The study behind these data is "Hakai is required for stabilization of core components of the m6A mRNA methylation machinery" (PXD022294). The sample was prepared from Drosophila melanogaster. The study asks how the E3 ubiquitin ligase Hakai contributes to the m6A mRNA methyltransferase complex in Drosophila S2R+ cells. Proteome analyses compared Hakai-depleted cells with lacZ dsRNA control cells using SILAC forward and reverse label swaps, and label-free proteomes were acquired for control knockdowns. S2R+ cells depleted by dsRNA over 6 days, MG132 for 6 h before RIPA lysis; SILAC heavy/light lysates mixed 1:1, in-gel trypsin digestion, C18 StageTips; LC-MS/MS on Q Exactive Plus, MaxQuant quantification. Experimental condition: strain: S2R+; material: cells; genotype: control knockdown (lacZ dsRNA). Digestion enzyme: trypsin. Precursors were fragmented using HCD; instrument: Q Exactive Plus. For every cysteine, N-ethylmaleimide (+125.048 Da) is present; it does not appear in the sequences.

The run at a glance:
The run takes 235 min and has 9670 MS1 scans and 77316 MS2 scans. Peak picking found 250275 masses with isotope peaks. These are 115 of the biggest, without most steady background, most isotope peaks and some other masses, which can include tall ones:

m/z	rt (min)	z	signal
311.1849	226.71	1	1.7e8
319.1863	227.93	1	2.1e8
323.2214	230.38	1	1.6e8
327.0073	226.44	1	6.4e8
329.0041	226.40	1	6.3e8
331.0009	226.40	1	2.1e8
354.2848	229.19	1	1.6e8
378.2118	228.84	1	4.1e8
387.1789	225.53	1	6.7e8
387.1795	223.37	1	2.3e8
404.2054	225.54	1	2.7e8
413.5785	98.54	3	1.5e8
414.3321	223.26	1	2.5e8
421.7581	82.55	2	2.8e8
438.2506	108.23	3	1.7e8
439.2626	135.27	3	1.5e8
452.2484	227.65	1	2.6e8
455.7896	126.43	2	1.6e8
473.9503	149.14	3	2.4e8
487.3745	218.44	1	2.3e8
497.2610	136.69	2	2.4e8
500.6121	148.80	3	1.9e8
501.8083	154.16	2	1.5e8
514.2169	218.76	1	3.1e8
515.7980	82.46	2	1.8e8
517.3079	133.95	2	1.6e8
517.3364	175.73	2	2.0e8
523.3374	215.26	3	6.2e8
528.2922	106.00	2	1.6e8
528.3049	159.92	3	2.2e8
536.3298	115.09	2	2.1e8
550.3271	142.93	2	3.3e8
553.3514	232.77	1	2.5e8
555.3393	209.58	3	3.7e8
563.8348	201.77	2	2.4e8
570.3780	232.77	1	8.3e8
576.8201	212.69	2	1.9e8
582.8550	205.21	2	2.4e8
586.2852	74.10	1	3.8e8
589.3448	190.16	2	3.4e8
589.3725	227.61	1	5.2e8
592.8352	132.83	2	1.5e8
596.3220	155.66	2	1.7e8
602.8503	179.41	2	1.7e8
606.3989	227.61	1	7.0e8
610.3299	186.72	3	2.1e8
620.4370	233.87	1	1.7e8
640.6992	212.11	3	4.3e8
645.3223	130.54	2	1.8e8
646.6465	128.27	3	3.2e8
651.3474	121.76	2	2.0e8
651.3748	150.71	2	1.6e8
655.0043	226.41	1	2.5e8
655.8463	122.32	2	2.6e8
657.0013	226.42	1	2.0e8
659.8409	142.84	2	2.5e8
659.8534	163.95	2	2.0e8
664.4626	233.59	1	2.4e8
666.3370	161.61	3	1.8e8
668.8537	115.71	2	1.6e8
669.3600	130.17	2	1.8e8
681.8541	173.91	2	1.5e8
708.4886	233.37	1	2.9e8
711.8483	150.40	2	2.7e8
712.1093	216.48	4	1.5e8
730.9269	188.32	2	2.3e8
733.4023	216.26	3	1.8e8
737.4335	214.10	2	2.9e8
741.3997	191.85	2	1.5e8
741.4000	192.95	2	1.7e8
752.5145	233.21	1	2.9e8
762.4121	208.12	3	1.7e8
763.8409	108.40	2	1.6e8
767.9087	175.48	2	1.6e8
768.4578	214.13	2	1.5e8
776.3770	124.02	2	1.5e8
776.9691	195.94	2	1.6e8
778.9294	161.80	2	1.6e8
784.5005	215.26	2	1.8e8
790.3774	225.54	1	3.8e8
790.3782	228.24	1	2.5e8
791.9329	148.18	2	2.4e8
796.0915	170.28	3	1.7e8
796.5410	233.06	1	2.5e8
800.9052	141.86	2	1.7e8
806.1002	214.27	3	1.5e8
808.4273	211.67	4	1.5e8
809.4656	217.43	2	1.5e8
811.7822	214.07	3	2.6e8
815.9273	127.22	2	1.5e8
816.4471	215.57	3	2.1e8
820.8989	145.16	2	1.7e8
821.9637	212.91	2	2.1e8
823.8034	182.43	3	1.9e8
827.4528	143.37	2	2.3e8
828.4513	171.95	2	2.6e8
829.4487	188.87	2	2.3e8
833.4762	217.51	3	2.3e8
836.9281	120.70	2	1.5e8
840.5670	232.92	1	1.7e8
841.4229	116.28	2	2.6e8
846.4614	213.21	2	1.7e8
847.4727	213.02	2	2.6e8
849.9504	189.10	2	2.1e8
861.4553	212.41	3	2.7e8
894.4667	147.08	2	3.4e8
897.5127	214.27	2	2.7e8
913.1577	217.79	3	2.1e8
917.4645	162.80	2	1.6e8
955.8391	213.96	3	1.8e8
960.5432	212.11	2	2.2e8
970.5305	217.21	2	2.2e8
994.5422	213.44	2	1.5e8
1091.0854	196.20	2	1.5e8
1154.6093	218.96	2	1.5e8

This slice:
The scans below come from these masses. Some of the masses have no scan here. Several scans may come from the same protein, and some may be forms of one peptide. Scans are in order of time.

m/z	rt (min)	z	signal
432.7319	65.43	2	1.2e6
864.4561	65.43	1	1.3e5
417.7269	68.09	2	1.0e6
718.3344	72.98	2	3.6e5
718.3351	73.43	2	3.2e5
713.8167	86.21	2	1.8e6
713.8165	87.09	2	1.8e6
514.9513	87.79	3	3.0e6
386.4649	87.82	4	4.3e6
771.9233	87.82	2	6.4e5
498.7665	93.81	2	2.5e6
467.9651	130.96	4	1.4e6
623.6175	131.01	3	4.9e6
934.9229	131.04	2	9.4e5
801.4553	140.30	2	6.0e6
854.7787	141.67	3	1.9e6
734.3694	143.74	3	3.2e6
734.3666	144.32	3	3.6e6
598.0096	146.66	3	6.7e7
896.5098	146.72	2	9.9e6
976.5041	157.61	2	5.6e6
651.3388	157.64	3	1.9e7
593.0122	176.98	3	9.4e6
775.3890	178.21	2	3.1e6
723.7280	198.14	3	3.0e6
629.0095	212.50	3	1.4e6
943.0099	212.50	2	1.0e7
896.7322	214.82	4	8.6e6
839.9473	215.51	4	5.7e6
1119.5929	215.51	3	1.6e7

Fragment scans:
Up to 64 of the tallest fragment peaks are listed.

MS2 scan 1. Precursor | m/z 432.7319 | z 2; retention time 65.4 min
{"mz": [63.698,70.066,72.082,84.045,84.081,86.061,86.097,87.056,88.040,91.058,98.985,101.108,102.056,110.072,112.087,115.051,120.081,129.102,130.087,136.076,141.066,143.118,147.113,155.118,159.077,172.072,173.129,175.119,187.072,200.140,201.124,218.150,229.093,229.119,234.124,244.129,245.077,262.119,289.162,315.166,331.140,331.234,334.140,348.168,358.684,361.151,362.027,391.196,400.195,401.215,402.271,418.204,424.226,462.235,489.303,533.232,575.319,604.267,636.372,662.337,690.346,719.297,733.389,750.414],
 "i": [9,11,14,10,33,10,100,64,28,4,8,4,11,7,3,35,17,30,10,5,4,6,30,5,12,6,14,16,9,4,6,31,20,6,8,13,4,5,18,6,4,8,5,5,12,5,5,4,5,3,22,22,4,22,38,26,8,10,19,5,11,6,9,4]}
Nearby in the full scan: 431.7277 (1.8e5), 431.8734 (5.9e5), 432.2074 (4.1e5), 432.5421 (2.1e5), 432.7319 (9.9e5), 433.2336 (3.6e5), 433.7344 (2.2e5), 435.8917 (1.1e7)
ID: GGNFSALAK
Assignment confidence: 99%
Source protein: phosphoinositide 5-phosphatase (Synj, Q5U0V7)
Assigned peaks:
immonium K-NH3 84.081
immonium L/I 86.097
a2 87.056
immonium K 101.108
b2 115.051
immonium F 120.081
y1-H2O 129.102
y1-NH3 130.087
int SA-H2O 141.066
y1 147.113
int SA 159.077
int GN 172.072
y2-H2O 200.140
y2-NH3 201.124
y2 218.150
b3 229.093
int NF-CO 234.124
int NF 262.119
y3 331.234
y4 402.271
y5 489.303
y6 636.372
y7-NH3 733.389
y7 750.414

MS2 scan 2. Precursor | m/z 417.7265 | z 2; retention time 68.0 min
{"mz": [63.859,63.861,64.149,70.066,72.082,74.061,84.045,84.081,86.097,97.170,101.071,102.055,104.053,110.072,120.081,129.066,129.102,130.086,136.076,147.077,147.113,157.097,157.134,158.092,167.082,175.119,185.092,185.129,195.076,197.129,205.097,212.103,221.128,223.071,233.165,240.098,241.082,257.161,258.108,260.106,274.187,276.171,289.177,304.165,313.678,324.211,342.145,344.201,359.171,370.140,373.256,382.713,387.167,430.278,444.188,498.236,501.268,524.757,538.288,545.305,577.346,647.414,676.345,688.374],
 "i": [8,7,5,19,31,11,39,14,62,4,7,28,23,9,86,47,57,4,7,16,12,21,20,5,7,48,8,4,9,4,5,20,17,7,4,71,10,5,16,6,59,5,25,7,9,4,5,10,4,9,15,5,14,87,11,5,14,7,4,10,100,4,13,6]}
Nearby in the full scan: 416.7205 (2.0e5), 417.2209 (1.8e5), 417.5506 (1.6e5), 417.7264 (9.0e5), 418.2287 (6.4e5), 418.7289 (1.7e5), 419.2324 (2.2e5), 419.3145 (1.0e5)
ID: EQFGVVR
Assignment confidence: 90%
Source protein: phosphoinositide 5-phosphatase (Synj, Q5U0V7)
Assigned peaks:
immonium V 72.082
immonium E-H2O 84.045
immonium Q 101.071
a1 102.055
immonium F 120.081
int GV-CO 129.102
int GV 157.097
y1-NH3 158.092
y1 175.119
int FG 205.097
b2-H2O 240.098
b2-NH3 241.082
y2-NH3 257.161
b2 258.108
y2 274.187
y5 2+ 289.177
int FGV 304.165
y3 373.256
b3-H2O 387.167
y4 430.278
b4-H2O 444.188
y5 577.346
y6-NH3 688.374

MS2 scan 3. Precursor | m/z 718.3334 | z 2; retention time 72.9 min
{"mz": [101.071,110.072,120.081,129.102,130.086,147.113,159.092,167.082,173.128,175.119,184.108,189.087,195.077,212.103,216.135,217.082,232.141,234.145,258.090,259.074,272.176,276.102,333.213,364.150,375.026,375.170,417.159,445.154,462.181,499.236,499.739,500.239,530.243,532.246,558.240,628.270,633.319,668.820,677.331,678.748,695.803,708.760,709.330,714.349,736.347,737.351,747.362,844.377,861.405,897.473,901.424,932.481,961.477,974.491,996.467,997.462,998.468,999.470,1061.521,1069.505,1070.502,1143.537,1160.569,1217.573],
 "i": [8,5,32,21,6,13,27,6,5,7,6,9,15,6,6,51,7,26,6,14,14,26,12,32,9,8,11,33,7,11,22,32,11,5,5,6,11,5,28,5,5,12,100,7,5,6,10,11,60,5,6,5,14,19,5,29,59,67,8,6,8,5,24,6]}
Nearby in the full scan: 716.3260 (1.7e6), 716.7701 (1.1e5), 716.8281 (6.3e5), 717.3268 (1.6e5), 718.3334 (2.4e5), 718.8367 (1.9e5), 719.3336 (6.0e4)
ID: QM(+15.99)WINNGNEVSK
Assignment confidence: 99%
Source protein: phosphoinositide 5-phosphatase (Synj, Q5U0V7)
Assigned peaks:
a1 101.071
y1-H2O 129.102
y1-NH3 130.086
y1 147.113
immonium W 159.092
b2-CH4SO 212.103
y2-H2O 216.135
y2 234.145
b2-H2O 258.090
b2-NH3 259.074
b2 276.102
y3 333.213
b3-NH3 445.154
b3 462.181
b4-NH3 558.240
y6 633.319
precursor-H2O 2+ 709.330
y7 747.362
y8-NH3 844.377
y8 861.405
y9 974.491
y10-NH3 1143.537
y10 1160.569

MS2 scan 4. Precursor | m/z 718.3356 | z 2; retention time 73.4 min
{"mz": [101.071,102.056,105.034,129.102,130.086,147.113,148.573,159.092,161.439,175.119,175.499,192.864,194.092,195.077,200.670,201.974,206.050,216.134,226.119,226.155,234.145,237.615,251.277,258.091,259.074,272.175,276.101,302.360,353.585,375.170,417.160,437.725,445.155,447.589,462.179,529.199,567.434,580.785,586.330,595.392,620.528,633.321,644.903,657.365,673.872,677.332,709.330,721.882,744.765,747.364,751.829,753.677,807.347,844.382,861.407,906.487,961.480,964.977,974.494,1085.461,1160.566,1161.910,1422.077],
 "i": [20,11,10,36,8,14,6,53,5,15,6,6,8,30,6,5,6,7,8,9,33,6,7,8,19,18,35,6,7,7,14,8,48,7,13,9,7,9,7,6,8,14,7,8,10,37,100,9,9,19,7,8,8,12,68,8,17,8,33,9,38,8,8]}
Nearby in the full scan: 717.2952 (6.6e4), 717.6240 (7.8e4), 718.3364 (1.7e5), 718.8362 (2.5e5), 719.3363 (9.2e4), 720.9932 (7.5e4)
The same precursor as scan 3 and at about the same time. Shared peaks include scan 3's b3, y1, y2, y6, y7, y8, y9 and y10.
ID: QM(+15.99)WINNGNEVSK
Assignment confidence: 99%
Source protein: phosphoinositide 5-phosphatase (Synj, Q5U0V7)
Assigned peaks:
a1 101.071
immonium E 102.056
y1-H2O 129.102
y1-NH3 130.086
y1 147.113
immonium W 159.092
y2-H2O 216.134
y2 234.145
b2-H2O 258.091
b2-NH3 259.074
b2 276.101
b3-NH3 445.155
b3 462.179
y10 2+ 580.785
y6 633.321
precursor-H2O 2+ 709.330
y7 747.364
y8-NH3 844.382
y8 861.407
y9 974.494
y10 1160.566

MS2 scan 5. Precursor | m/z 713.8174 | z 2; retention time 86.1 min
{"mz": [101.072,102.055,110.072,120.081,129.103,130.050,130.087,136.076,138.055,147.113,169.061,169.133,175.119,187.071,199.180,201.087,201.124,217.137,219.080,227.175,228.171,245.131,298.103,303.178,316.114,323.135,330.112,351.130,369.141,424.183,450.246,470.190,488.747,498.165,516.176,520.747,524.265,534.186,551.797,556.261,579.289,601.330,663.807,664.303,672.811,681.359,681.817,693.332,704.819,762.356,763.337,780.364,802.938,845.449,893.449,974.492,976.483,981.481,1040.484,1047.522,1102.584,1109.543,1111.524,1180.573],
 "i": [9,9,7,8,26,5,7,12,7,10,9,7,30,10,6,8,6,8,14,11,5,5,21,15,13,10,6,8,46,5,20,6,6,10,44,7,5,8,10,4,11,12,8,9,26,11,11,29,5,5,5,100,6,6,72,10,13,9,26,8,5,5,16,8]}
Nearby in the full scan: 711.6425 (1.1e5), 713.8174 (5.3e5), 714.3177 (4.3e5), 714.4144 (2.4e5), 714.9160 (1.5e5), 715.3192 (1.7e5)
ID: EGEAM(+15.99)LSNEFQR
Assignment confidence: 99%
Source protein: phosphoinositide 5-phosphatase (Synj, Q5U0V7)
Assigned peaks:
immonium Q 101.072
a1 102.055
immonium F 120.081
b2-H2O 169.061
y1 175.119
b2 187.071
int EA 201.087
int LS 201.124
int AM(+15.99) 219.080
b3-H2O 298.103
y2 303.178
b3 316.114
b4-H2O 369.141
y3 450.246
b5-CH4SO 470.190
y8-CH4SO 2+ 488.747
b5-H2O 516.176
y8 2+ 520.747
y9-CH4SO 2+ 524.265
b5 534.186
y9 2+ 556.261
y4 579.289
precursor-CH4SO 2+ 681.817
y5 693.332
y6-H2O 762.356
y6-NH3 763.337
y6 780.364
y7 893.449
y8-CH4SO 976.483
y8 1040.484
y9-CH4SO 1047.522
y9 1111.524

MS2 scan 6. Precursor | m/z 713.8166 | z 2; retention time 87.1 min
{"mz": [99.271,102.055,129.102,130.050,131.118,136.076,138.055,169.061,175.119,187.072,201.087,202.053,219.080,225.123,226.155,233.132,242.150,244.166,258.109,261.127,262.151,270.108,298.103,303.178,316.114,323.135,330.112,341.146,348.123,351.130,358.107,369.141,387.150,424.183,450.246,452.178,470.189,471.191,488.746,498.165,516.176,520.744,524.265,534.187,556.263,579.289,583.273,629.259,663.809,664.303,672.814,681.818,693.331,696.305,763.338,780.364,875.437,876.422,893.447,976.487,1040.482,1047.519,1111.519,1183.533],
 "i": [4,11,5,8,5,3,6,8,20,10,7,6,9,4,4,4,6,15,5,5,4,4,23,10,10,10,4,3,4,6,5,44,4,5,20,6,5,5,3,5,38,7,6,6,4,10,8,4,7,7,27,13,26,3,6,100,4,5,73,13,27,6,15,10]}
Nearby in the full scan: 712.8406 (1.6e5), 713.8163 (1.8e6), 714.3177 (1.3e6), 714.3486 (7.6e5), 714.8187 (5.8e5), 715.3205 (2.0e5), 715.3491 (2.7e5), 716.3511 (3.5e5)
The same precursor as scan 5. Recurring here: scan 5's y4, y5, y6, y7, y8, y8 2+, y9 and y9 2+.
ID: EGEAM(+15.99)LSNEFQR
Assignment confidence: 99%
Source protein: phosphoinositide 5-phosphatase (Synj, Q5U0V7)
Assigned peaks:
a1 102.055
b2-H2O 169.061
y1 175.119
b2 187.072
int EA 201.087
int AM(+15.99) 219.080
int M(+15.99)L-CO 233.132
int GEA 258.109
int M(+15.99)L 261.127
b3-H2O 298.103
y2 303.178
b3 316.114
int EAM(+15.99)-H2O 330.112
int EAM(+15.99) 348.123
b4-H2O 369.141
b4 387.150
y3 450.246
b5-CH4SO 470.189
y8-CH4SO 2+ 488.746
b5-H2O 516.176
y8 2+ 520.744
y9-CH4SO 2+ 524.265
b5 534.187
y9 2+ 556.263
y4 579.289
b6-CH4SO 583.273
b6-H2O 629.259
precursor-CH4SO 2+ 681.818
y5 693.331
y6-NH3 763.338
y6 780.364
y7-H2O 875.437
y7-NH3 876.422
y7 893.447
y8-CH4SO 976.487
y8 1040.482
y9-CH4SO 1047.519
y9 1111.519

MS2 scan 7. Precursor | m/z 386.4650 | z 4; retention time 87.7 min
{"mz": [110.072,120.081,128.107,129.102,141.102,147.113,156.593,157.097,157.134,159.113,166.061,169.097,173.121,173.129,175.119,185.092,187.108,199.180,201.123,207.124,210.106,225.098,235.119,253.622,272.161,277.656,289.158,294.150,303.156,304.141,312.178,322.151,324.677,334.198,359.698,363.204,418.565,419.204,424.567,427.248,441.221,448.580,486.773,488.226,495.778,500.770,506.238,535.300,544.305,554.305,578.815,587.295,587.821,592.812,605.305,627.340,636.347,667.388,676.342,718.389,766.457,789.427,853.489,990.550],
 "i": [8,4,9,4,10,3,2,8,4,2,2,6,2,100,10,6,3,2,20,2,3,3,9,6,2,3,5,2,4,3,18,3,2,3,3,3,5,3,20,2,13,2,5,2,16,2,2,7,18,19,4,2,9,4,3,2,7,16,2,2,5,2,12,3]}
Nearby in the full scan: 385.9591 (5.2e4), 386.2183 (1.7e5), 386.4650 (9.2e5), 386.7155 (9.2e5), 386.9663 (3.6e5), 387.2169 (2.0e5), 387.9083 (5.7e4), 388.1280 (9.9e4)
ID: SIAPSPHSVLLEHR
Assignment confidence: 99%
Source protein: phosphoinositide 5-phosphatase (Synj, Q5U0V7)
Assigned peaks:
immonium H 110.072
int AP-CO 141.102
y2 2+ 156.593
int PS-CO 157.097
int SV-CO 159.113
int AP 169.097
a2 173.129
y1 175.119
int PS 185.092
int SV 187.108
b2 201.123
int PH-CO 207.124
int HS 225.098
int PH 235.119
b3 272.161
y4 2+ 277.656
int SPH-H2O 304.141
y2 312.178
int SPH 322.151
y5 2+ 334.198
y9 3+ 363.204
int PSPH 419.204
y11 3+ 424.567
y7 2+ 427.248
y3 441.221
y8-H2O 2+ 486.773
y8 2+ 495.778
int PSPHS 506.238
y9-H2O 2+ 535.300
y9 2+ 544.305
y4 554.305
y10-H2O 2+ 578.815
y10 2+ 587.821
int PSPHSV 605.305
y11-H2O 2+ 627.340
y11 2+ 636.347
y5 667.388
y6 766.457
y7 853.489
y8 990.550

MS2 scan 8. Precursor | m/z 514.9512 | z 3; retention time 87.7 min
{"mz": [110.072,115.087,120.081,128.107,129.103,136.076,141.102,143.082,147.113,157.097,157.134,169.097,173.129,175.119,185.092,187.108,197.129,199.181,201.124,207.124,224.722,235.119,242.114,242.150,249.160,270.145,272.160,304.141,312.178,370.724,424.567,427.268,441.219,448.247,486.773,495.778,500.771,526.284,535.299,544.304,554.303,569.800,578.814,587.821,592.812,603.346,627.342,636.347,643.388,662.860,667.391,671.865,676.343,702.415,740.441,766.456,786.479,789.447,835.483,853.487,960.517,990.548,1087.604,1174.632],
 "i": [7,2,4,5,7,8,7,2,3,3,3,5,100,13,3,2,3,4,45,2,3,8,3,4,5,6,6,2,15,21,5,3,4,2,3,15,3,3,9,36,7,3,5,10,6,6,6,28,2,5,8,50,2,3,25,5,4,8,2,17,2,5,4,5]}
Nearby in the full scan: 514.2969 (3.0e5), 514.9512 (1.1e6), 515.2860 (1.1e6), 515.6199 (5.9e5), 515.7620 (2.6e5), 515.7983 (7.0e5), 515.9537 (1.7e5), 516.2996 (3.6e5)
The same neutral mass as scan 7, in a different charge state and at about the same time. The peaks in common include scan 7's y6, y7, y8, y8 2+, y9 2+, y10 2+, y11 2+ and y11 3+.
ID: SIAPSPHSVLLEHR
Assignment confidence: 99%
Source protein: phosphoinositide 5-phosphatase (Synj, Q5U0V7)
Assigned peaks:
immonium H 110.072
int AP-CO 141.102
int PS-CO 157.097
int AP 169.097
a2 173.129
y1 175.119
int PS 185.092
int SV 187.108
b2 201.124
int PH-CO 207.124
int PH 235.119
b3 272.160
y2 312.178
y11 3+ 424.567
y3 441.219
y12 3+ 448.247
y8-H2O 2+ 486.773
y8 2+ 495.778
y9-H2O 2+ 535.299
y9 2+ 544.304
y4 554.303
y10-H2O 2+ 578.814
y10 2+ 587.821
y11-H2O 2+ 627.342
y11 2+ 636.347
y12-H2O 2+ 662.860
y5 667.391
y12 2+ 671.865
y6 766.456
y7-H2O 835.483
y7 853.487
y8 990.548
y9 1087.604
y10 1174.632
Probable co-eluting peptide: AAVSVTVVER, 2+, precursor 515.80. Ions: b2 143.082, b3 242.150, y5 603.346, y6 702.415, y7 789.447

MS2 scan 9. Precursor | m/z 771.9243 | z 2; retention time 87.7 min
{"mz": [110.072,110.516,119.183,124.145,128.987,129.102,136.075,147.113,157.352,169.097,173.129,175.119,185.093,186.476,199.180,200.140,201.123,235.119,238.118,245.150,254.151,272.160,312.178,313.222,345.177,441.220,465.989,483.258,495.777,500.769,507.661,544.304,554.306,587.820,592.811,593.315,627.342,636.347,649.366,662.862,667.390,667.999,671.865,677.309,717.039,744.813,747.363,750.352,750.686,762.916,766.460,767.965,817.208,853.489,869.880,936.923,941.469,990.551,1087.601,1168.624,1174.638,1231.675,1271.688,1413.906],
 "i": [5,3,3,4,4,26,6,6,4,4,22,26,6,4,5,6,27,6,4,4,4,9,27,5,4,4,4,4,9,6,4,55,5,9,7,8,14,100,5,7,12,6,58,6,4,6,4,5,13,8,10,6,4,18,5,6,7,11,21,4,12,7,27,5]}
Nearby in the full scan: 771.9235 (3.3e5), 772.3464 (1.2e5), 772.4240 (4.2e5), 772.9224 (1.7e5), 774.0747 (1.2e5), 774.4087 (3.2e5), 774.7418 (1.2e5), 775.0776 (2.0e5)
Same neutral mass as scan 8, at another charge and at about the same time. The peaks in common include scan 8's y8, y8 2+, y9, y9 2+, y10, y10 2+, y11 2+ and y12 2+.
ID: SIAPSPHSVLLEHR
Assignment confidence: 99%
Source protein: phosphoinositide 5-phosphatase (Synj, Q5U0V7)
Assigned peaks:
immonium H 110.072
int AP 169.097
a2 173.129
y1 175.119
int PS 185.093
b2 201.123
int PH 235.119
b3-H2O 254.151
b3 272.160
y2 312.178
y3 441.220
y8 2+ 495.777
y9 2+ 544.304
y4 554.306
y10 2+ 587.820
y11-H2O 2+ 627.342
y11 2+ 636.347
y12-H2O 2+ 662.862
y5 667.390
y12 2+ 671.865
precursor-H2O 2+ 762.916
y6 766.460
y7 853.489
y8 990.551
y9 1087.601
y10 1174.638
b12 1231.675
y11 1271.688

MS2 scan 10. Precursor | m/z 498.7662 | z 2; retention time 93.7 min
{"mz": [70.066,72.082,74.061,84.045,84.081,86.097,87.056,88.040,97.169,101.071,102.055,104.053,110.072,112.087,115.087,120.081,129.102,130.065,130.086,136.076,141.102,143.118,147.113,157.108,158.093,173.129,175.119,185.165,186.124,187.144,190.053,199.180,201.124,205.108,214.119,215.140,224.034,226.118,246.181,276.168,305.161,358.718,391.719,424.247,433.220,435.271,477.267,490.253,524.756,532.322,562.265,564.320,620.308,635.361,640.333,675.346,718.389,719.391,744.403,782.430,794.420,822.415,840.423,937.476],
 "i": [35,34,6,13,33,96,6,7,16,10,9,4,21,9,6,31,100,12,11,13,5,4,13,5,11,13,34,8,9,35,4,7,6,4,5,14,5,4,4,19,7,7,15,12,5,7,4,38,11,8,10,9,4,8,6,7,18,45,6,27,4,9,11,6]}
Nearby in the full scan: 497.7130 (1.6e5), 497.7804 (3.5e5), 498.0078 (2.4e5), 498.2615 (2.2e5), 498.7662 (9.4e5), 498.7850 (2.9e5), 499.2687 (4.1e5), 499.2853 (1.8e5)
ID: RFEEIFR
Assignment confidence: 99%
Source protein: phosphoinositide 5-phosphatase (Synj, Q5U0V7)
Assigned peaks:
immonium E-H2O 84.045
immonium L/I 86.097
immonium E 102.055
immonium R-NH3 112.087
immonium F 120.081
y1-H2O 157.108
y1-NH3 158.093
y1 175.119
y2-NH3 305.161
b3 433.220
y3 435.271
precursor-NH3 2+ 490.253
b4 562.265
y4 564.320
b5 675.346
a6 794.420
b6 822.415
y6 840.423

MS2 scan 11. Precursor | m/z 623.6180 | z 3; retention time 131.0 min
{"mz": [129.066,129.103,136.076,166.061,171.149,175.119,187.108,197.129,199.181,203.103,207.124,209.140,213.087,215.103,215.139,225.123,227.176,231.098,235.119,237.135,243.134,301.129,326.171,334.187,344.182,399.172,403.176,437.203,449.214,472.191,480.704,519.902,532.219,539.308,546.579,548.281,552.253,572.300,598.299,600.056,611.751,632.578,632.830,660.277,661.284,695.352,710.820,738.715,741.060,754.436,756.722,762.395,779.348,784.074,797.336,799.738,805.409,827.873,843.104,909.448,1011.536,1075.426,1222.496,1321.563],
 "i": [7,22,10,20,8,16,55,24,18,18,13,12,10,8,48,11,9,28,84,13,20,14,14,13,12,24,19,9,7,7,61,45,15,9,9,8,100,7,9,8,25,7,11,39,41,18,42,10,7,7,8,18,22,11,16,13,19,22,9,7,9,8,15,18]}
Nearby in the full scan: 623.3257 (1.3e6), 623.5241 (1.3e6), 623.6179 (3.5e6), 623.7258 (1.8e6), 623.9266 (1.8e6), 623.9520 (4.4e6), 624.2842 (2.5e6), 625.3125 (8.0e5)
ID: DVPHVVFDYHQECR
Assignment confidence: 99%
Source protein: phosphoinositide 5-phosphatase (Synj, Q5U0V7)
Assigned peaks:
immonium Y 136.076
y1 175.119
a2 187.108
b2 215.103
int VPH 334.187
y5 2+ 399.172
y2 403.176
b4 449.214
y6-NH3 2+ 472.191
y6 2+ 480.704
y11 3+ 519.902
y3 532.219
b5 548.281
y12 3+ 552.253
y8 2+ 611.751
y4 660.277
y9 2+ 661.284
int PHVVFD 695.352
y10 2+ 710.820
y11 2+ 779.348
y5 797.336
y12 2+ 827.873
b8 909.448
y7 1075.426
y8 1222.496
y9 1321.563

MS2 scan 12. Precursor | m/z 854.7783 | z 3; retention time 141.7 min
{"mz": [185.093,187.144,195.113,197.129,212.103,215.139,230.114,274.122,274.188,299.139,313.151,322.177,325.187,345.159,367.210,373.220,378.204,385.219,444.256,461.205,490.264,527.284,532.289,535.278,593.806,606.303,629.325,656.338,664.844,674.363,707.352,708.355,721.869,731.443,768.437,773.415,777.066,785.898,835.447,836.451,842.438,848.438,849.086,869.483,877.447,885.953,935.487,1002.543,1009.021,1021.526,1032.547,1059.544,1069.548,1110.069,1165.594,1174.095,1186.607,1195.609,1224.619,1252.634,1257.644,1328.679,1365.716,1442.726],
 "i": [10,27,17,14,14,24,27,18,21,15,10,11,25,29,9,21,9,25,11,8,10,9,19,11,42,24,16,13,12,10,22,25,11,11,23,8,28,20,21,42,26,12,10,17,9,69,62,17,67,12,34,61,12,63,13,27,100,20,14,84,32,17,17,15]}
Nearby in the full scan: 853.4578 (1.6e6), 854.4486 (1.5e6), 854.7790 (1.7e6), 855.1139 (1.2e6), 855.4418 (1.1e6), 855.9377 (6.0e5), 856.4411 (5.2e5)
ID: ITQTTFVSLQNAAPNEDKISEVR with an M+1 precursor
Assignment confidence: 99%
Source protein: phosphoinositide 5-phosphatase (Synj, Q5U0V7)
Assigned peaks:
a2 187.144
b2-H2O 197.129
int PN 212.103
b2 215.139
int TQ 230.114
y2 274.188
b3-H2O 325.187
y3-H2O 385.219
y4 490.264
b5-H2O 527.284
y10 2+ 593.806
y11 2+ 629.325
y12-NH3 2+ 656.338
y12 2+ 664.844
y13 2+ 721.869
y6 731.443
b7-H2O 773.415
y14 2+ 785.898
y15 2+ 842.438
precursor-H2O 3+ 848.438
y16-NH3 2+ 877.447
y16 2+ 885.953
y17 2+ 935.487
y18 2+ 1009.021
y19 2+ 1059.544
y20 2+ 1110.069
y21-NH3 2+ 1165.594
y21 2+ 1174.095
y10 1186.607
y22 2+ 1224.619
y11 1257.644
y12 1328.679
y13 1442.726

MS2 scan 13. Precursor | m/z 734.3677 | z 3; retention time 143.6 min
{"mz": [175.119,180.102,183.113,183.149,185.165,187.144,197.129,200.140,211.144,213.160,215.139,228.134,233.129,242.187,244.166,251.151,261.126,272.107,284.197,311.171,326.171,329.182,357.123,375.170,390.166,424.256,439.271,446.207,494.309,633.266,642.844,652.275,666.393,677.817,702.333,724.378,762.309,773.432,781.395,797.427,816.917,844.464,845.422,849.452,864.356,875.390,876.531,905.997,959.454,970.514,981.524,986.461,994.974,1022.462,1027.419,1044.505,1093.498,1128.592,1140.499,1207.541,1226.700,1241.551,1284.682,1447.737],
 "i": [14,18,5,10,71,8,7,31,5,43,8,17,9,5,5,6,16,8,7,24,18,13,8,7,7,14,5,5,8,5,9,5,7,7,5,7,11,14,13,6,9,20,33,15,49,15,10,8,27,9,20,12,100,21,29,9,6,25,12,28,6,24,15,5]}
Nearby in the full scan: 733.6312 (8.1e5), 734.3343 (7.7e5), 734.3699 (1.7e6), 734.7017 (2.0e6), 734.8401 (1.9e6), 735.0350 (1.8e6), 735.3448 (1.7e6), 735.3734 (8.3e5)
ID: IVACGANYGVFHASNGQVLR
Assignment confidence: 99%
Source protein: phosphoinositide 5-phosphatase (Synj, Q5U0V7)
Assigned peaks:
y1 175.119
a2 185.165
b2 213.160
b3 284.197
int ACG 357.123
y12 2+ 642.844
y13 2+ 724.378
y7 773.432
y14 2+ 781.395
y15 2+ 816.917
y8 844.464
y16 2+ 845.422
y17 2+ 959.454
y9 981.524
y18-NH3 2+ 986.461
y18 2+ 994.974
y19 2+ 1044.505
y10 1128.592
y12 1284.682
y13 1447.737
Probable co-eluting peptide: NLTLYPDYCNK, 2+, precursor 734.84. Ions: b2 228.134, b3 329.182, y4 652.275, y6 864.356, y7 1027.419, y8 1140.499, y9 1241.551

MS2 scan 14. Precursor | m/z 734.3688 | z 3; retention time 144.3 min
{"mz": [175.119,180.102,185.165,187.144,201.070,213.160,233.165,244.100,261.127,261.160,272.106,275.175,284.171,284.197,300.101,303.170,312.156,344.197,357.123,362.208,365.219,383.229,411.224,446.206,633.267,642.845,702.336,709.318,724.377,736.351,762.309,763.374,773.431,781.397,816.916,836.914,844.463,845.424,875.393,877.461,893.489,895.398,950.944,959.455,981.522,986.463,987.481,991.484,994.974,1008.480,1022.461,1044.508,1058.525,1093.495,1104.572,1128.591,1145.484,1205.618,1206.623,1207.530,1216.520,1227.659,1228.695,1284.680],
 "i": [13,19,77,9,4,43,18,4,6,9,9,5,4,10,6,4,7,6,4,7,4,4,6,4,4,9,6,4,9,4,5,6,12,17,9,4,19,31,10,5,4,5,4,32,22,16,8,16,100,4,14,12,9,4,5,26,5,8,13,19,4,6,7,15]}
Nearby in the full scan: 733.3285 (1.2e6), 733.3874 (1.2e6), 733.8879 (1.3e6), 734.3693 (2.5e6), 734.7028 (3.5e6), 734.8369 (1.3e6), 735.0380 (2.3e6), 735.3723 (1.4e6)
The same precursor as scan 13. Shared peaks include that scan's y12 2+, y13 2+, y14 2+, y15 2+, y16 2+, y17 2+, y18 2+ and y19 2+.
ID: IVACGANYGVFHASNGQVLR
Assignment confidence: 99%
Source protein: phosphoinositide 5-phosphatase (Synj, Q5U0V7)
Assigned peaks:
y1 175.119
a2 185.165
b2 213.160
int AC-CO 272.106
b3 284.197
int AC 300.101
int ACG 357.123
y12 2+ 642.845
y13 2+ 724.377
b7-H2O 736.351
y7 773.431
y14 2+ 781.397
y15 2+ 816.916
y16-NH3 2+ 836.914
y8 844.463
y16 2+ 845.424
y17-NH3 2+ 950.944
y17 2+ 959.455
y9 981.522
y18-NH3 2+ 986.463
y18 2+ 994.974
y19 2+ 1044.508
y10 1128.591
y11 1227.659
y12 1284.680
Probable co-eluting peptide: LFTIDLTNTYHK, 2+, precursor 733.39. Ions: b2 261.160, y2 284.171, b3 362.208, y6 763.374, y8 991.484, y9 1104.572, y10 1205.618

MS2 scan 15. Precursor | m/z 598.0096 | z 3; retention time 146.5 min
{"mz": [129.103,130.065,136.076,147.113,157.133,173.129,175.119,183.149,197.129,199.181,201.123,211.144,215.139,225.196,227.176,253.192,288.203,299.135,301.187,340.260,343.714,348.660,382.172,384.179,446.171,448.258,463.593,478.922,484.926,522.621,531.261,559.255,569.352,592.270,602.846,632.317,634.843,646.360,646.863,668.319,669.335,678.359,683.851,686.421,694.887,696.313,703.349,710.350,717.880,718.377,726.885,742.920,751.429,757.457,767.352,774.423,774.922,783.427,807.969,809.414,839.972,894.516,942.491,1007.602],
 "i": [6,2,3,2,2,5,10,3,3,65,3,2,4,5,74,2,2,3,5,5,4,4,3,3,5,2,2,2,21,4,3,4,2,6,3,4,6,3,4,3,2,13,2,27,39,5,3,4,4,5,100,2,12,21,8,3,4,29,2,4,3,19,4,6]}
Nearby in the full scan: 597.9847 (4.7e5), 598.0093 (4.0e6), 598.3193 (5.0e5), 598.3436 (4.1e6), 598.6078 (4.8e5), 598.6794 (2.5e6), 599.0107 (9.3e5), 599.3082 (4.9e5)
ID: ILLPSNM(+15.99)LHAPTTVLR
Assignment confidence: 99%
Source protein: phosphoinositide 5-phosphatase (Synj, Q5U0V7)
Assigned peaks:
int TV-CO 173.129
y1 175.119
int LP-CO 183.149
a2 199.181
int TV 201.123
int LP 211.144
b2 227.176
y2 288.203
int PSN 299.135
b3 340.260
y6 2+ 343.714
int PSNM(+15.99) 446.171
y13 3+ 484.926
y14 3+ 522.621
int PSNM(+15.99)L 559.255
y11-CH4SO 2+ 602.846
y11 2+ 634.843
y12-CH4SO 2+ 646.360
y12-CH4SO 2+ 13C 646.863
y12 2+ 678.359
y6 686.421
y13-CH4SO 2+ 694.887
int PSNM(+15.99)LH 696.313
y13-H2O 2+ 717.880
y13-NH3 2+ 718.377
y13 2+ 726.885
y14-CH4SO 2+ 751.429
y7 757.457
y14-H2O 2+ 774.423
y14-NH3 2+ 774.922
y14 2+ 783.427
y15-CH4SO 2+ 807.969
y15 2+ 839.972
y8 894.516
y9 1007.602

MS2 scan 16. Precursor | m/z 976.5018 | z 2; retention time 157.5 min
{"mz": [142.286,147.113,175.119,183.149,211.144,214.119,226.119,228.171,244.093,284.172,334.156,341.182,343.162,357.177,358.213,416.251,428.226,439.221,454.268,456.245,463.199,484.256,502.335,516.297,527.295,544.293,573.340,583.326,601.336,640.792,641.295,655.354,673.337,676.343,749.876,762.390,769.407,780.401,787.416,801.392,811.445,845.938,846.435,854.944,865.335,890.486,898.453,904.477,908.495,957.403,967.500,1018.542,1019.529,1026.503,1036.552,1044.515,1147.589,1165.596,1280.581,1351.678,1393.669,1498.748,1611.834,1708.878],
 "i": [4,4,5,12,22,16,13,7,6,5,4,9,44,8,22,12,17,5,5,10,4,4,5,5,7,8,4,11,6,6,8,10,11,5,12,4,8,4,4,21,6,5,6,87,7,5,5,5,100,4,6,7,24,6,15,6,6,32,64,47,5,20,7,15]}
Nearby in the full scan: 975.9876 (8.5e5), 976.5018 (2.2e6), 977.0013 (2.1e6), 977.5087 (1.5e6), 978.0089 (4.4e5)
ID: GSVPLFWEQPGVQVGSHK
Assignment confidence: 99%
Source protein: phosphoinositide 5-phosphatase (Synj, Q5U0V7)
Assigned peaks:
y1 147.113
int PL-CO 183.149
int PL 211.144
b3-H2O 226.119
y2 284.172
int FW 334.156
b4 341.182
int PLF 358.213
y4 428.226
b5 454.268
int FWE 463.199
y5 527.295
int PLFW 544.293
a6 573.340
b6-H2O 583.326
b6 601.336
y6 655.354
int PLFWE 673.337
y12 2+ 676.343
y13 2+ 749.876
b7-H2O 769.407
b7 787.416
int PLFWEQ 801.392
y8 811.445
y15-H2O 2+ 845.938
y15-NH3 2+ 846.435
y15 2+ 854.944
y9-H2O 890.486
b8-H2O 898.453
y16 2+ 904.477
y9 908.495
precursor-H2O 2+ 967.500
y10-H2O 1018.542
y10-NH3 1019.529
b9-H2O 1026.503
y10 1036.552
b9 1044.515
y11-H2O 1147.589
y11 1165.596
y12 1351.678
y13 1498.748
y14 1611.834
y15 1708.878

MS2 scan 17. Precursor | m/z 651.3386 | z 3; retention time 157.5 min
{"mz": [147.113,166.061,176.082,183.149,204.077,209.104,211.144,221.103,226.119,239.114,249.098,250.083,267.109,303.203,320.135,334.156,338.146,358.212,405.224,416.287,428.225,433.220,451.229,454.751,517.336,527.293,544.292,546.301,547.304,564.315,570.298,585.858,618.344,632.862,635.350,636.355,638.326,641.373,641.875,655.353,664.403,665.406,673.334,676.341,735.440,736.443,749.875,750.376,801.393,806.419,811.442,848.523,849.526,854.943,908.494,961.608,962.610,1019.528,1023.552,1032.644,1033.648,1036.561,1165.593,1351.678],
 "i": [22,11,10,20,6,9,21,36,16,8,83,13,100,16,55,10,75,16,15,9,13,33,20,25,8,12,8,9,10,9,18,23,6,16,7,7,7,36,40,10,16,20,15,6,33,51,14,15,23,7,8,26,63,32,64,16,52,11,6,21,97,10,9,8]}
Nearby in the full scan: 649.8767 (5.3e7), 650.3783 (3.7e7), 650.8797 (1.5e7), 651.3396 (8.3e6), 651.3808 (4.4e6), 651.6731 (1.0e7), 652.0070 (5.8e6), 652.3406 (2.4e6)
The same neutral mass as scan 16, at another charge and at about the same time. The peaks in common include scan 16's y8, y9, y10, y11, y12, y12 2+, y13 2+ and y15 2+.
ID: GSVPLFWEQPGVQVGSHK
Assignment confidence: 99%
Source protein: phosphoinositide 5-phosphatase (Synj, Q5U0V7)
Assigned peaks:
y1 147.113
b3-H2O 226.119
y4 428.225
y9 2+ 454.751
y5 527.293
y15 3+ 570.298
y6-NH3 638.326
y6 655.353
y12 2+ 676.341
y13 2+ 749.875
y13 2+ 13C 750.376
y14 2+ 806.419
y8 811.442
y15 2+ 854.943
y9 908.494
y10-NH3 1019.528
y10 1036.561
y11 1165.593
y12 1351.678
Probable co-eluting peptide: EHALLAFTLGVK, 2+, precursor 649.88. Ions: b2 267.109, y3 303.203, b3 338.146, y4 416.287, b4 451.229, y5 517.336, b5 564.315, b6 635.350, y6 664.403, y7 735.440, y8 848.523, y9 961.608, y10 1032.644

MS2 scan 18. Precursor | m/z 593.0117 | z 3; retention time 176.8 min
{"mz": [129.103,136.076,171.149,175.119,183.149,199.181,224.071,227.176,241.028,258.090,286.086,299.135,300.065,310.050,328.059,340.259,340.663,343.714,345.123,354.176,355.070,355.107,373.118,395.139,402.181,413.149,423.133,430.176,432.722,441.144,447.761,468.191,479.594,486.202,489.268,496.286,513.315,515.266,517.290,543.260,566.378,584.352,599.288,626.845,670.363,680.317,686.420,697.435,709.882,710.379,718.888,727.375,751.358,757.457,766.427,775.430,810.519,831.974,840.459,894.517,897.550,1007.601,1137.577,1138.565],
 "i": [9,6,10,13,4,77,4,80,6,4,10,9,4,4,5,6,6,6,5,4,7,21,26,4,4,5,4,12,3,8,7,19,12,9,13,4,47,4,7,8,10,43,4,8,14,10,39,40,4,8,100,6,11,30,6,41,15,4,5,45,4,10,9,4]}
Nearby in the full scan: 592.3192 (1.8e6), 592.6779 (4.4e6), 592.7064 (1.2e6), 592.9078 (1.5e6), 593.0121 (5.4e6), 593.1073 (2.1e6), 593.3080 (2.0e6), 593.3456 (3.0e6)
ID: ILLPSNMLHAPTTVLR with an M+1 precursor
Assignment confidence: 99%
Source protein: phosphoinositide 5-phosphatase (Synj, Q5U0V7)
Assigned peaks:
y1 175.119
a2 199.181
b2 227.176
int PSN 299.135
b3 340.259
y6 2+ 343.714
int PSNM 430.176
y8 2+ 447.761
y13 3+ 479.594
y14 3+ 517.290
int PSNML 543.260
y11 2+ 626.845
y12 2+ 670.363
int PSNMLH 680.317
y6 686.420
y13-H2O 2+ 709.882
y13-NH3 2+ 710.379
y13 2+ 718.888
y7 757.457
y14-H2O 2+ 766.427
y14 2+ 775.430
y15 2+ 831.974
y8 894.517
y9 1007.601

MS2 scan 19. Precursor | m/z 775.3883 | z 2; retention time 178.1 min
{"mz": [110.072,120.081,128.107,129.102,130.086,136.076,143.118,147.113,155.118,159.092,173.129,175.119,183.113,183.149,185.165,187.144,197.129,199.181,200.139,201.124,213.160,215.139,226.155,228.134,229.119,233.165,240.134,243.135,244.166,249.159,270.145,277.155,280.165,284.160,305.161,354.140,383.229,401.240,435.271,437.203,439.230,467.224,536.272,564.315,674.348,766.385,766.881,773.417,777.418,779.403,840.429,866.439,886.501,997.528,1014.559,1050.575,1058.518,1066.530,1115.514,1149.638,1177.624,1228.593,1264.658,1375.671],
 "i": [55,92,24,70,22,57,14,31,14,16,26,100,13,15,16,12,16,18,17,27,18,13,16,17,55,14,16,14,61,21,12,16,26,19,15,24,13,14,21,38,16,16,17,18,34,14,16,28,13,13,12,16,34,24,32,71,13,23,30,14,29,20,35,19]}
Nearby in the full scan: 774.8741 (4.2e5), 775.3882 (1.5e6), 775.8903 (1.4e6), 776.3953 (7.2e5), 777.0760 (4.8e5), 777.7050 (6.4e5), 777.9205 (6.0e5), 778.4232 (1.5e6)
Relative to scan 10, this peptide measures about 553.24 Da heavier. Recurring here: scan 10's y1, y3, y4 and y6. Moved by the same mass: scan 10's b4 to 1115.514 (b9 here), b5 to 1228.593 (b10 here), b6 to 1375.671 (b11 here).
ID: (-17.03)-QQNISRFEEIFR
Assignment confidence: 75%
Also possible: another sequence or form 25%
Source protein: phosphoinositide 5-phosphatase (Synj, Q5U0V7), if the peptide is right
Assigned peaks:
immonium F 120.081
y1 175.119
y2-NH3 305.161
b3 354.140
y3 435.271
a4 439.230
b4 467.224
y4 564.315
precursor-H2O 2+ 766.385
precursor-NH3 2+ 766.881
y6 840.429
y8-NH3 1066.530
b9 1115.514
b10 1228.593
b11 1375.671

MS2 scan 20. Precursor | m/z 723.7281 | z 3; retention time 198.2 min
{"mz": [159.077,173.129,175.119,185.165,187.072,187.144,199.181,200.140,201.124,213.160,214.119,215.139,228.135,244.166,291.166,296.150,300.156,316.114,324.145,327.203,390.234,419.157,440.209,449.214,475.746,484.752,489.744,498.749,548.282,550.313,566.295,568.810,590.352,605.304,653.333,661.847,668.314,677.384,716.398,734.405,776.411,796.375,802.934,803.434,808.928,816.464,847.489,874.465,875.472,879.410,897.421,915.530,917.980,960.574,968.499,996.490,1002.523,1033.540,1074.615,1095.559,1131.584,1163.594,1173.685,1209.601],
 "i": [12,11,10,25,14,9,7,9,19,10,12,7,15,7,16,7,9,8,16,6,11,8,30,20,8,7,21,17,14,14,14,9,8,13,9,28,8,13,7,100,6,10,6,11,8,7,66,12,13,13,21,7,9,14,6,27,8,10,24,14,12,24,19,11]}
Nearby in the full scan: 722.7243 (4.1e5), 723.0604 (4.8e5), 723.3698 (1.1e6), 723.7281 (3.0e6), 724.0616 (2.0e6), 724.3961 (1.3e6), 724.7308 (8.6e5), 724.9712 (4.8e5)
ID: QRYGYQTVVNLLGSSLVGSK
Assignment confidence: 98%
Source protein: phosphoinositide 5-phosphatase (Synj, Q5U0V7)
Assigned peaks:
int TV-CO 173.129
int LV-CO 185.165
int NL-CO 200.140
int TV 201.124
int LV 213.160
int VN 214.119
int NL 228.135
y3 291.166
int VNL 327.203
y4 390.234
b7-H2O 2+ 440.209
b7 2+ 449.214
b8-H2O 2+ 489.744
b8 2+ 498.749
b9 2+ 548.282
y6 590.352
b10 2+ 605.304
b11-NH3 2+ 653.333
b11 2+ 661.847
b5 668.314
y7 677.384
y8-H2O 716.398
y8 734.405
b6 796.375
y9 847.489
b7-H2O 879.410
b7 897.421
y10 960.574
a8 968.499
b8 996.490
y11 1074.615
b9 1095.559
y12 1173.685
b10 1209.601

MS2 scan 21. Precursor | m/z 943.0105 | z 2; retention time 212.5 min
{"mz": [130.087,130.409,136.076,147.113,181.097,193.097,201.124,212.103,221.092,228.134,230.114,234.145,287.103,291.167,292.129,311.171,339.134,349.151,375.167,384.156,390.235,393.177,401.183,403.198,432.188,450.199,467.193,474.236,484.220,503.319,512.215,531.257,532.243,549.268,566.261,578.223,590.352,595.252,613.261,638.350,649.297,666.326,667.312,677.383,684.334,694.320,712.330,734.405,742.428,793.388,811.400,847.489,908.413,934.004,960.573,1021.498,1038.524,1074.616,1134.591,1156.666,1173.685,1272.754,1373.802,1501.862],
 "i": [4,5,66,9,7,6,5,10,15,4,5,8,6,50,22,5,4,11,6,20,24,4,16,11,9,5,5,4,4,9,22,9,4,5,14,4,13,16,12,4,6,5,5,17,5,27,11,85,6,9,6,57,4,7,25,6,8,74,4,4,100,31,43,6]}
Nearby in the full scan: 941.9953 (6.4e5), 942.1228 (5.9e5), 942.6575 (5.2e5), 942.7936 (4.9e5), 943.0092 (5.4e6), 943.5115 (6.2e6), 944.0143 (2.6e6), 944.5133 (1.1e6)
Against scan 20, the neutral mass is about 284.16 Da lighter. Shared peaks include that scan's y4, y6, y7, y8, y9, y10, y11 and y12. Shifted by that mass: scan 20's b5 to 384.156 (b3 here), b6 to 512.215 (b4 here), b7 to 613.261 (b5 here), b8 to 712.330 (b6 here), b9 to 811.400 (b7 here).
ID: YGYQTVVNLLGSSLVGSK
Assignment confidence: 99%
Source protein: phosphoinositide 5-phosphatase (Synj, Q5U0V7)
Assigned peaks:
y1-NH3 130.087
immonium Y 136.076
y1 147.113
a2 193.097
int TV 201.124
int QT-H2O 212.103
b2 221.092
int NL 228.134
int QT 230.114
y2 234.145
y3 291.167
int YQ 292.129
int GYQ 349.151
int YQT-H2O 375.167
b3 384.156
y4 390.235
int YQT 393.177
int GYQT 450.199
a4 484.220
y5 503.319
b4 512.215
y6 590.352
b5-H2O 595.252
b5 613.261
y7 677.383
a6 684.334
b6-H2O 694.320
b6 712.330
y8 734.405
y15-H2O 2+ 742.428
b7-H2O 793.388
b7 811.400
y9 847.489
b8-NH3 908.413
precursor-H2O 2+ 934.004
y10 960.573
b9-NH3 1021.498
b9 1038.524
y11 1074.616
b10-NH3 1134.591
y12-NH3 1156.666
y12 1173.685
y13 1272.754
y14 1373.802
y15 1501.862

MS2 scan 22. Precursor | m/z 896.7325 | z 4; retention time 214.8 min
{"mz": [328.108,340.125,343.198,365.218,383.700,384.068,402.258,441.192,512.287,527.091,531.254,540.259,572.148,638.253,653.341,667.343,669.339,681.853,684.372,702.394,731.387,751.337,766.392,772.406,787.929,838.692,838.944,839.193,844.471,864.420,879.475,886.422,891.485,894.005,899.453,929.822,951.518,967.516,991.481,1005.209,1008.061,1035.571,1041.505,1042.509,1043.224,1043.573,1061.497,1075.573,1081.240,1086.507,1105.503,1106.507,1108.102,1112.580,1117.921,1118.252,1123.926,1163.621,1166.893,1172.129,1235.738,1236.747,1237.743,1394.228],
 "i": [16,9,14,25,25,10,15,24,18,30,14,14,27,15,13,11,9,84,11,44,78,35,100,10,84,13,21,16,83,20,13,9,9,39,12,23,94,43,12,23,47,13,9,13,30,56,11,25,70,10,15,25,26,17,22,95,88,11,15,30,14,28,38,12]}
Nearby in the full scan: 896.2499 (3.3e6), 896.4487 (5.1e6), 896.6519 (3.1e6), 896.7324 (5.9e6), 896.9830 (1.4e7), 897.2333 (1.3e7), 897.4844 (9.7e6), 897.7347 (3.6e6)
ID: TIQNNLLDNSKQEAIDVLLVGSTLSSELADRAR
Assignment confidence: 99%
Source protein: phosphoinositide 5-phosphatase (Synj, Q5U0V7)
Assigned peaks:
b3 343.198
y3 402.258
y12 2+ 653.341
b6-NH3 667.343
y13 2+ 681.853
b6 684.372
y14 2+ 731.387
y15 2+ 787.929
y16 2+ 844.471
y25 3+ 891.485
y17 2+ 894.005
b16 2+ 899.453
y26 3+ 929.822
y18 2+ 951.518
y27 3+ 967.516
y28 3+ 1005.209
y19 2+ 1008.061
y29 3+ 1043.224
y20 2+ 1043.573
y30 3+ 1081.240
y21 2+ 1108.102
y31 3+ 1123.926
y22-NH3 2+ 1163.621
y22 2+ 1172.129
y26 2+ 1394.228

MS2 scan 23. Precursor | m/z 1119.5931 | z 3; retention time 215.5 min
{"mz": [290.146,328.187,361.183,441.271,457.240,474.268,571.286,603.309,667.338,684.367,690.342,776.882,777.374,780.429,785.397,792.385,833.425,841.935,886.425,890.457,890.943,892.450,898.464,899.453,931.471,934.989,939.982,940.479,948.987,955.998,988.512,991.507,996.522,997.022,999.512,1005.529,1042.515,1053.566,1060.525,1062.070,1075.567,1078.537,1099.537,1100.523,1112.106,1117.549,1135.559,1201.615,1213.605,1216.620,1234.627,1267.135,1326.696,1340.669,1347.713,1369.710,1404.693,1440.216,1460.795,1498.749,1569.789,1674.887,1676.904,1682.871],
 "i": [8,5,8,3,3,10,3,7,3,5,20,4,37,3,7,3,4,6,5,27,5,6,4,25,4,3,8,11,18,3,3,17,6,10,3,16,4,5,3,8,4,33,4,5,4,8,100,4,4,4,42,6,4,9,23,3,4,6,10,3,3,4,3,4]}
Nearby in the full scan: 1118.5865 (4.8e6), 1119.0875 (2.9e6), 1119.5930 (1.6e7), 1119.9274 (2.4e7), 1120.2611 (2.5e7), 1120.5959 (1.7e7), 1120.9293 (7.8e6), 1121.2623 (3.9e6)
Relative to scan 22, the neutral mass is about 227.14 Da lighter. Recurring here: scan 22's b6 and b16 2+. Shifted by that mass, divided by the ion's charge: scan 22's y17 2+ to 780.429 (y15 2+ here).
ID: TIQNNLLDNSKQEAIDVLLVGSTLSSELADR
Assignment confidence: 99%
Source protein: phosphoinositide 5-phosphatase (Synj, Q5U0V7)
Assigned peaks:
y2 290.146
int IDV 328.187
y3 361.183
int IDVL 441.271
b4 457.240
y4 474.268
b5 571.286
y5 603.309
b6-NH3 667.338
b6 684.367
y6 690.342
b14-NH3 2+ 776.882
y7 777.374
y15 2+ 780.429
b14 2+ 785.397
b15-NH3 2+ 833.425
b15 2+ 841.935
y8 890.457
b16-NH3 2+ 890.943
b16 2+ 899.453
b17-H2O 2+ 939.982
b17-NH3 2+ 940.479
b17 2+ 948.987
y9 991.507
b18-H2O 2+ 996.522
b18-NH3 2+ 997.022
b18 2+ 1005.529
b19-NH3 2+ 1053.566
y10-H2O 1060.525
b19 2+ 1062.070
y10 1078.537
y11-H2O 1117.549
y11 1135.559
y12-H2O 1216.620
y12 1234.627
y13 1347.713
b12 1369.710
y14 1460.795
b13 1498.749
b14 1569.789
y16 1674.887
b15 1682.871

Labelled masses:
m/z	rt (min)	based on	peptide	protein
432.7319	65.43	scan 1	GGNFSALAK	Synj
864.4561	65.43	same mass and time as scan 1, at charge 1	GGNFSALAK	Synj
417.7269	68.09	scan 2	EQFGVVR	Synj
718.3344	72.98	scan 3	QM(+15.99)WINNGNEVSK	Synj
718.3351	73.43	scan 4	QM(+15.99)WINNGNEVSK	Synj
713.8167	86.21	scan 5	EGEAM(+15.99)LSNEFQR	Synj
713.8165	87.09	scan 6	EGEAM(+15.99)LSNEFQR	Synj
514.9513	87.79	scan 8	SIAPSPHSVLLEHR	Synj
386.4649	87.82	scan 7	SIAPSPHSVLLEHR	Synj
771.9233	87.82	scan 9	SIAPSPHSVLLEHR	Synj
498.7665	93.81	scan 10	RFEEIFR	Synj
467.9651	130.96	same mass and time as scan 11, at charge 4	DVPHVVFDYHQECR	Synj
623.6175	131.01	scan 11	DVPHVVFDYHQECR	Synj
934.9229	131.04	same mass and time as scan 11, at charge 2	DVPHVVFDYHQECR	Synj
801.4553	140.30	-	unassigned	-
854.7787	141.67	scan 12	ITQTTFVSLQNAAPNEDKISEVR with an M+1 precursor	Synj
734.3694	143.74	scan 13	IVACGANYGVFHASNGQVLR	Synj
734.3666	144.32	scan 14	IVACGANYGVFHASNGQVLR	Synj
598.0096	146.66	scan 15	ILLPSNM(+15.99)LHAPTTVLR	Synj
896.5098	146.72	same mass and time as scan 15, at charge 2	ILLPSNM(+15.99)LHAPTTVLR	Synj
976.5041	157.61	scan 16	GSVPLFWEQPGVQVGSHK	Synj
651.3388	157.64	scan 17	GSVPLFWEQPGVQVGSHK	Synj
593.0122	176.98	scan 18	ILLPSNMLHAPTTVLR with an M+1 precursor	Synj
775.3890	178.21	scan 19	(-17.03)-QQNISRFEEIFR (uncertain)	Synj, if the peptide is right
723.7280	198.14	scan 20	QRYGYQTVVNLLGSSLVGSK	Synj
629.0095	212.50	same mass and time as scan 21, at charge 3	YGYQTVVNLLGSSLVGSK	Synj
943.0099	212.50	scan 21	YGYQTVVNLLGSSLVGSK	Synj
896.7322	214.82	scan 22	TIQNNLLDNSKQEAIDVLLVGSTLSSELADRAR	Synj
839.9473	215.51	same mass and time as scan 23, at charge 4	TIQNNLLDNSKQEAIDVLLVGSTLSSELADR	Synj
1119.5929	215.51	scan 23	TIQNNLLDNSKQEAIDVLLVGSTLSSELADR	Synj

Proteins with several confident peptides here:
- Scans 1, 2, 3, 4, 5, 6, 7, 8, 9, 10, 11, 12, 13, 14, 15, 16, 17, 18, 20, 21, 22 and 23: 15 peptides of phosphoinositide 5-phosphatase (Synj, Q5U0V7). These scans cover residues 13-26, 99-121, 260-277, 300-331, 340-362, 367-393, 433-451 and 475-523 of its 1218 residues. Scan 19 may belong here too.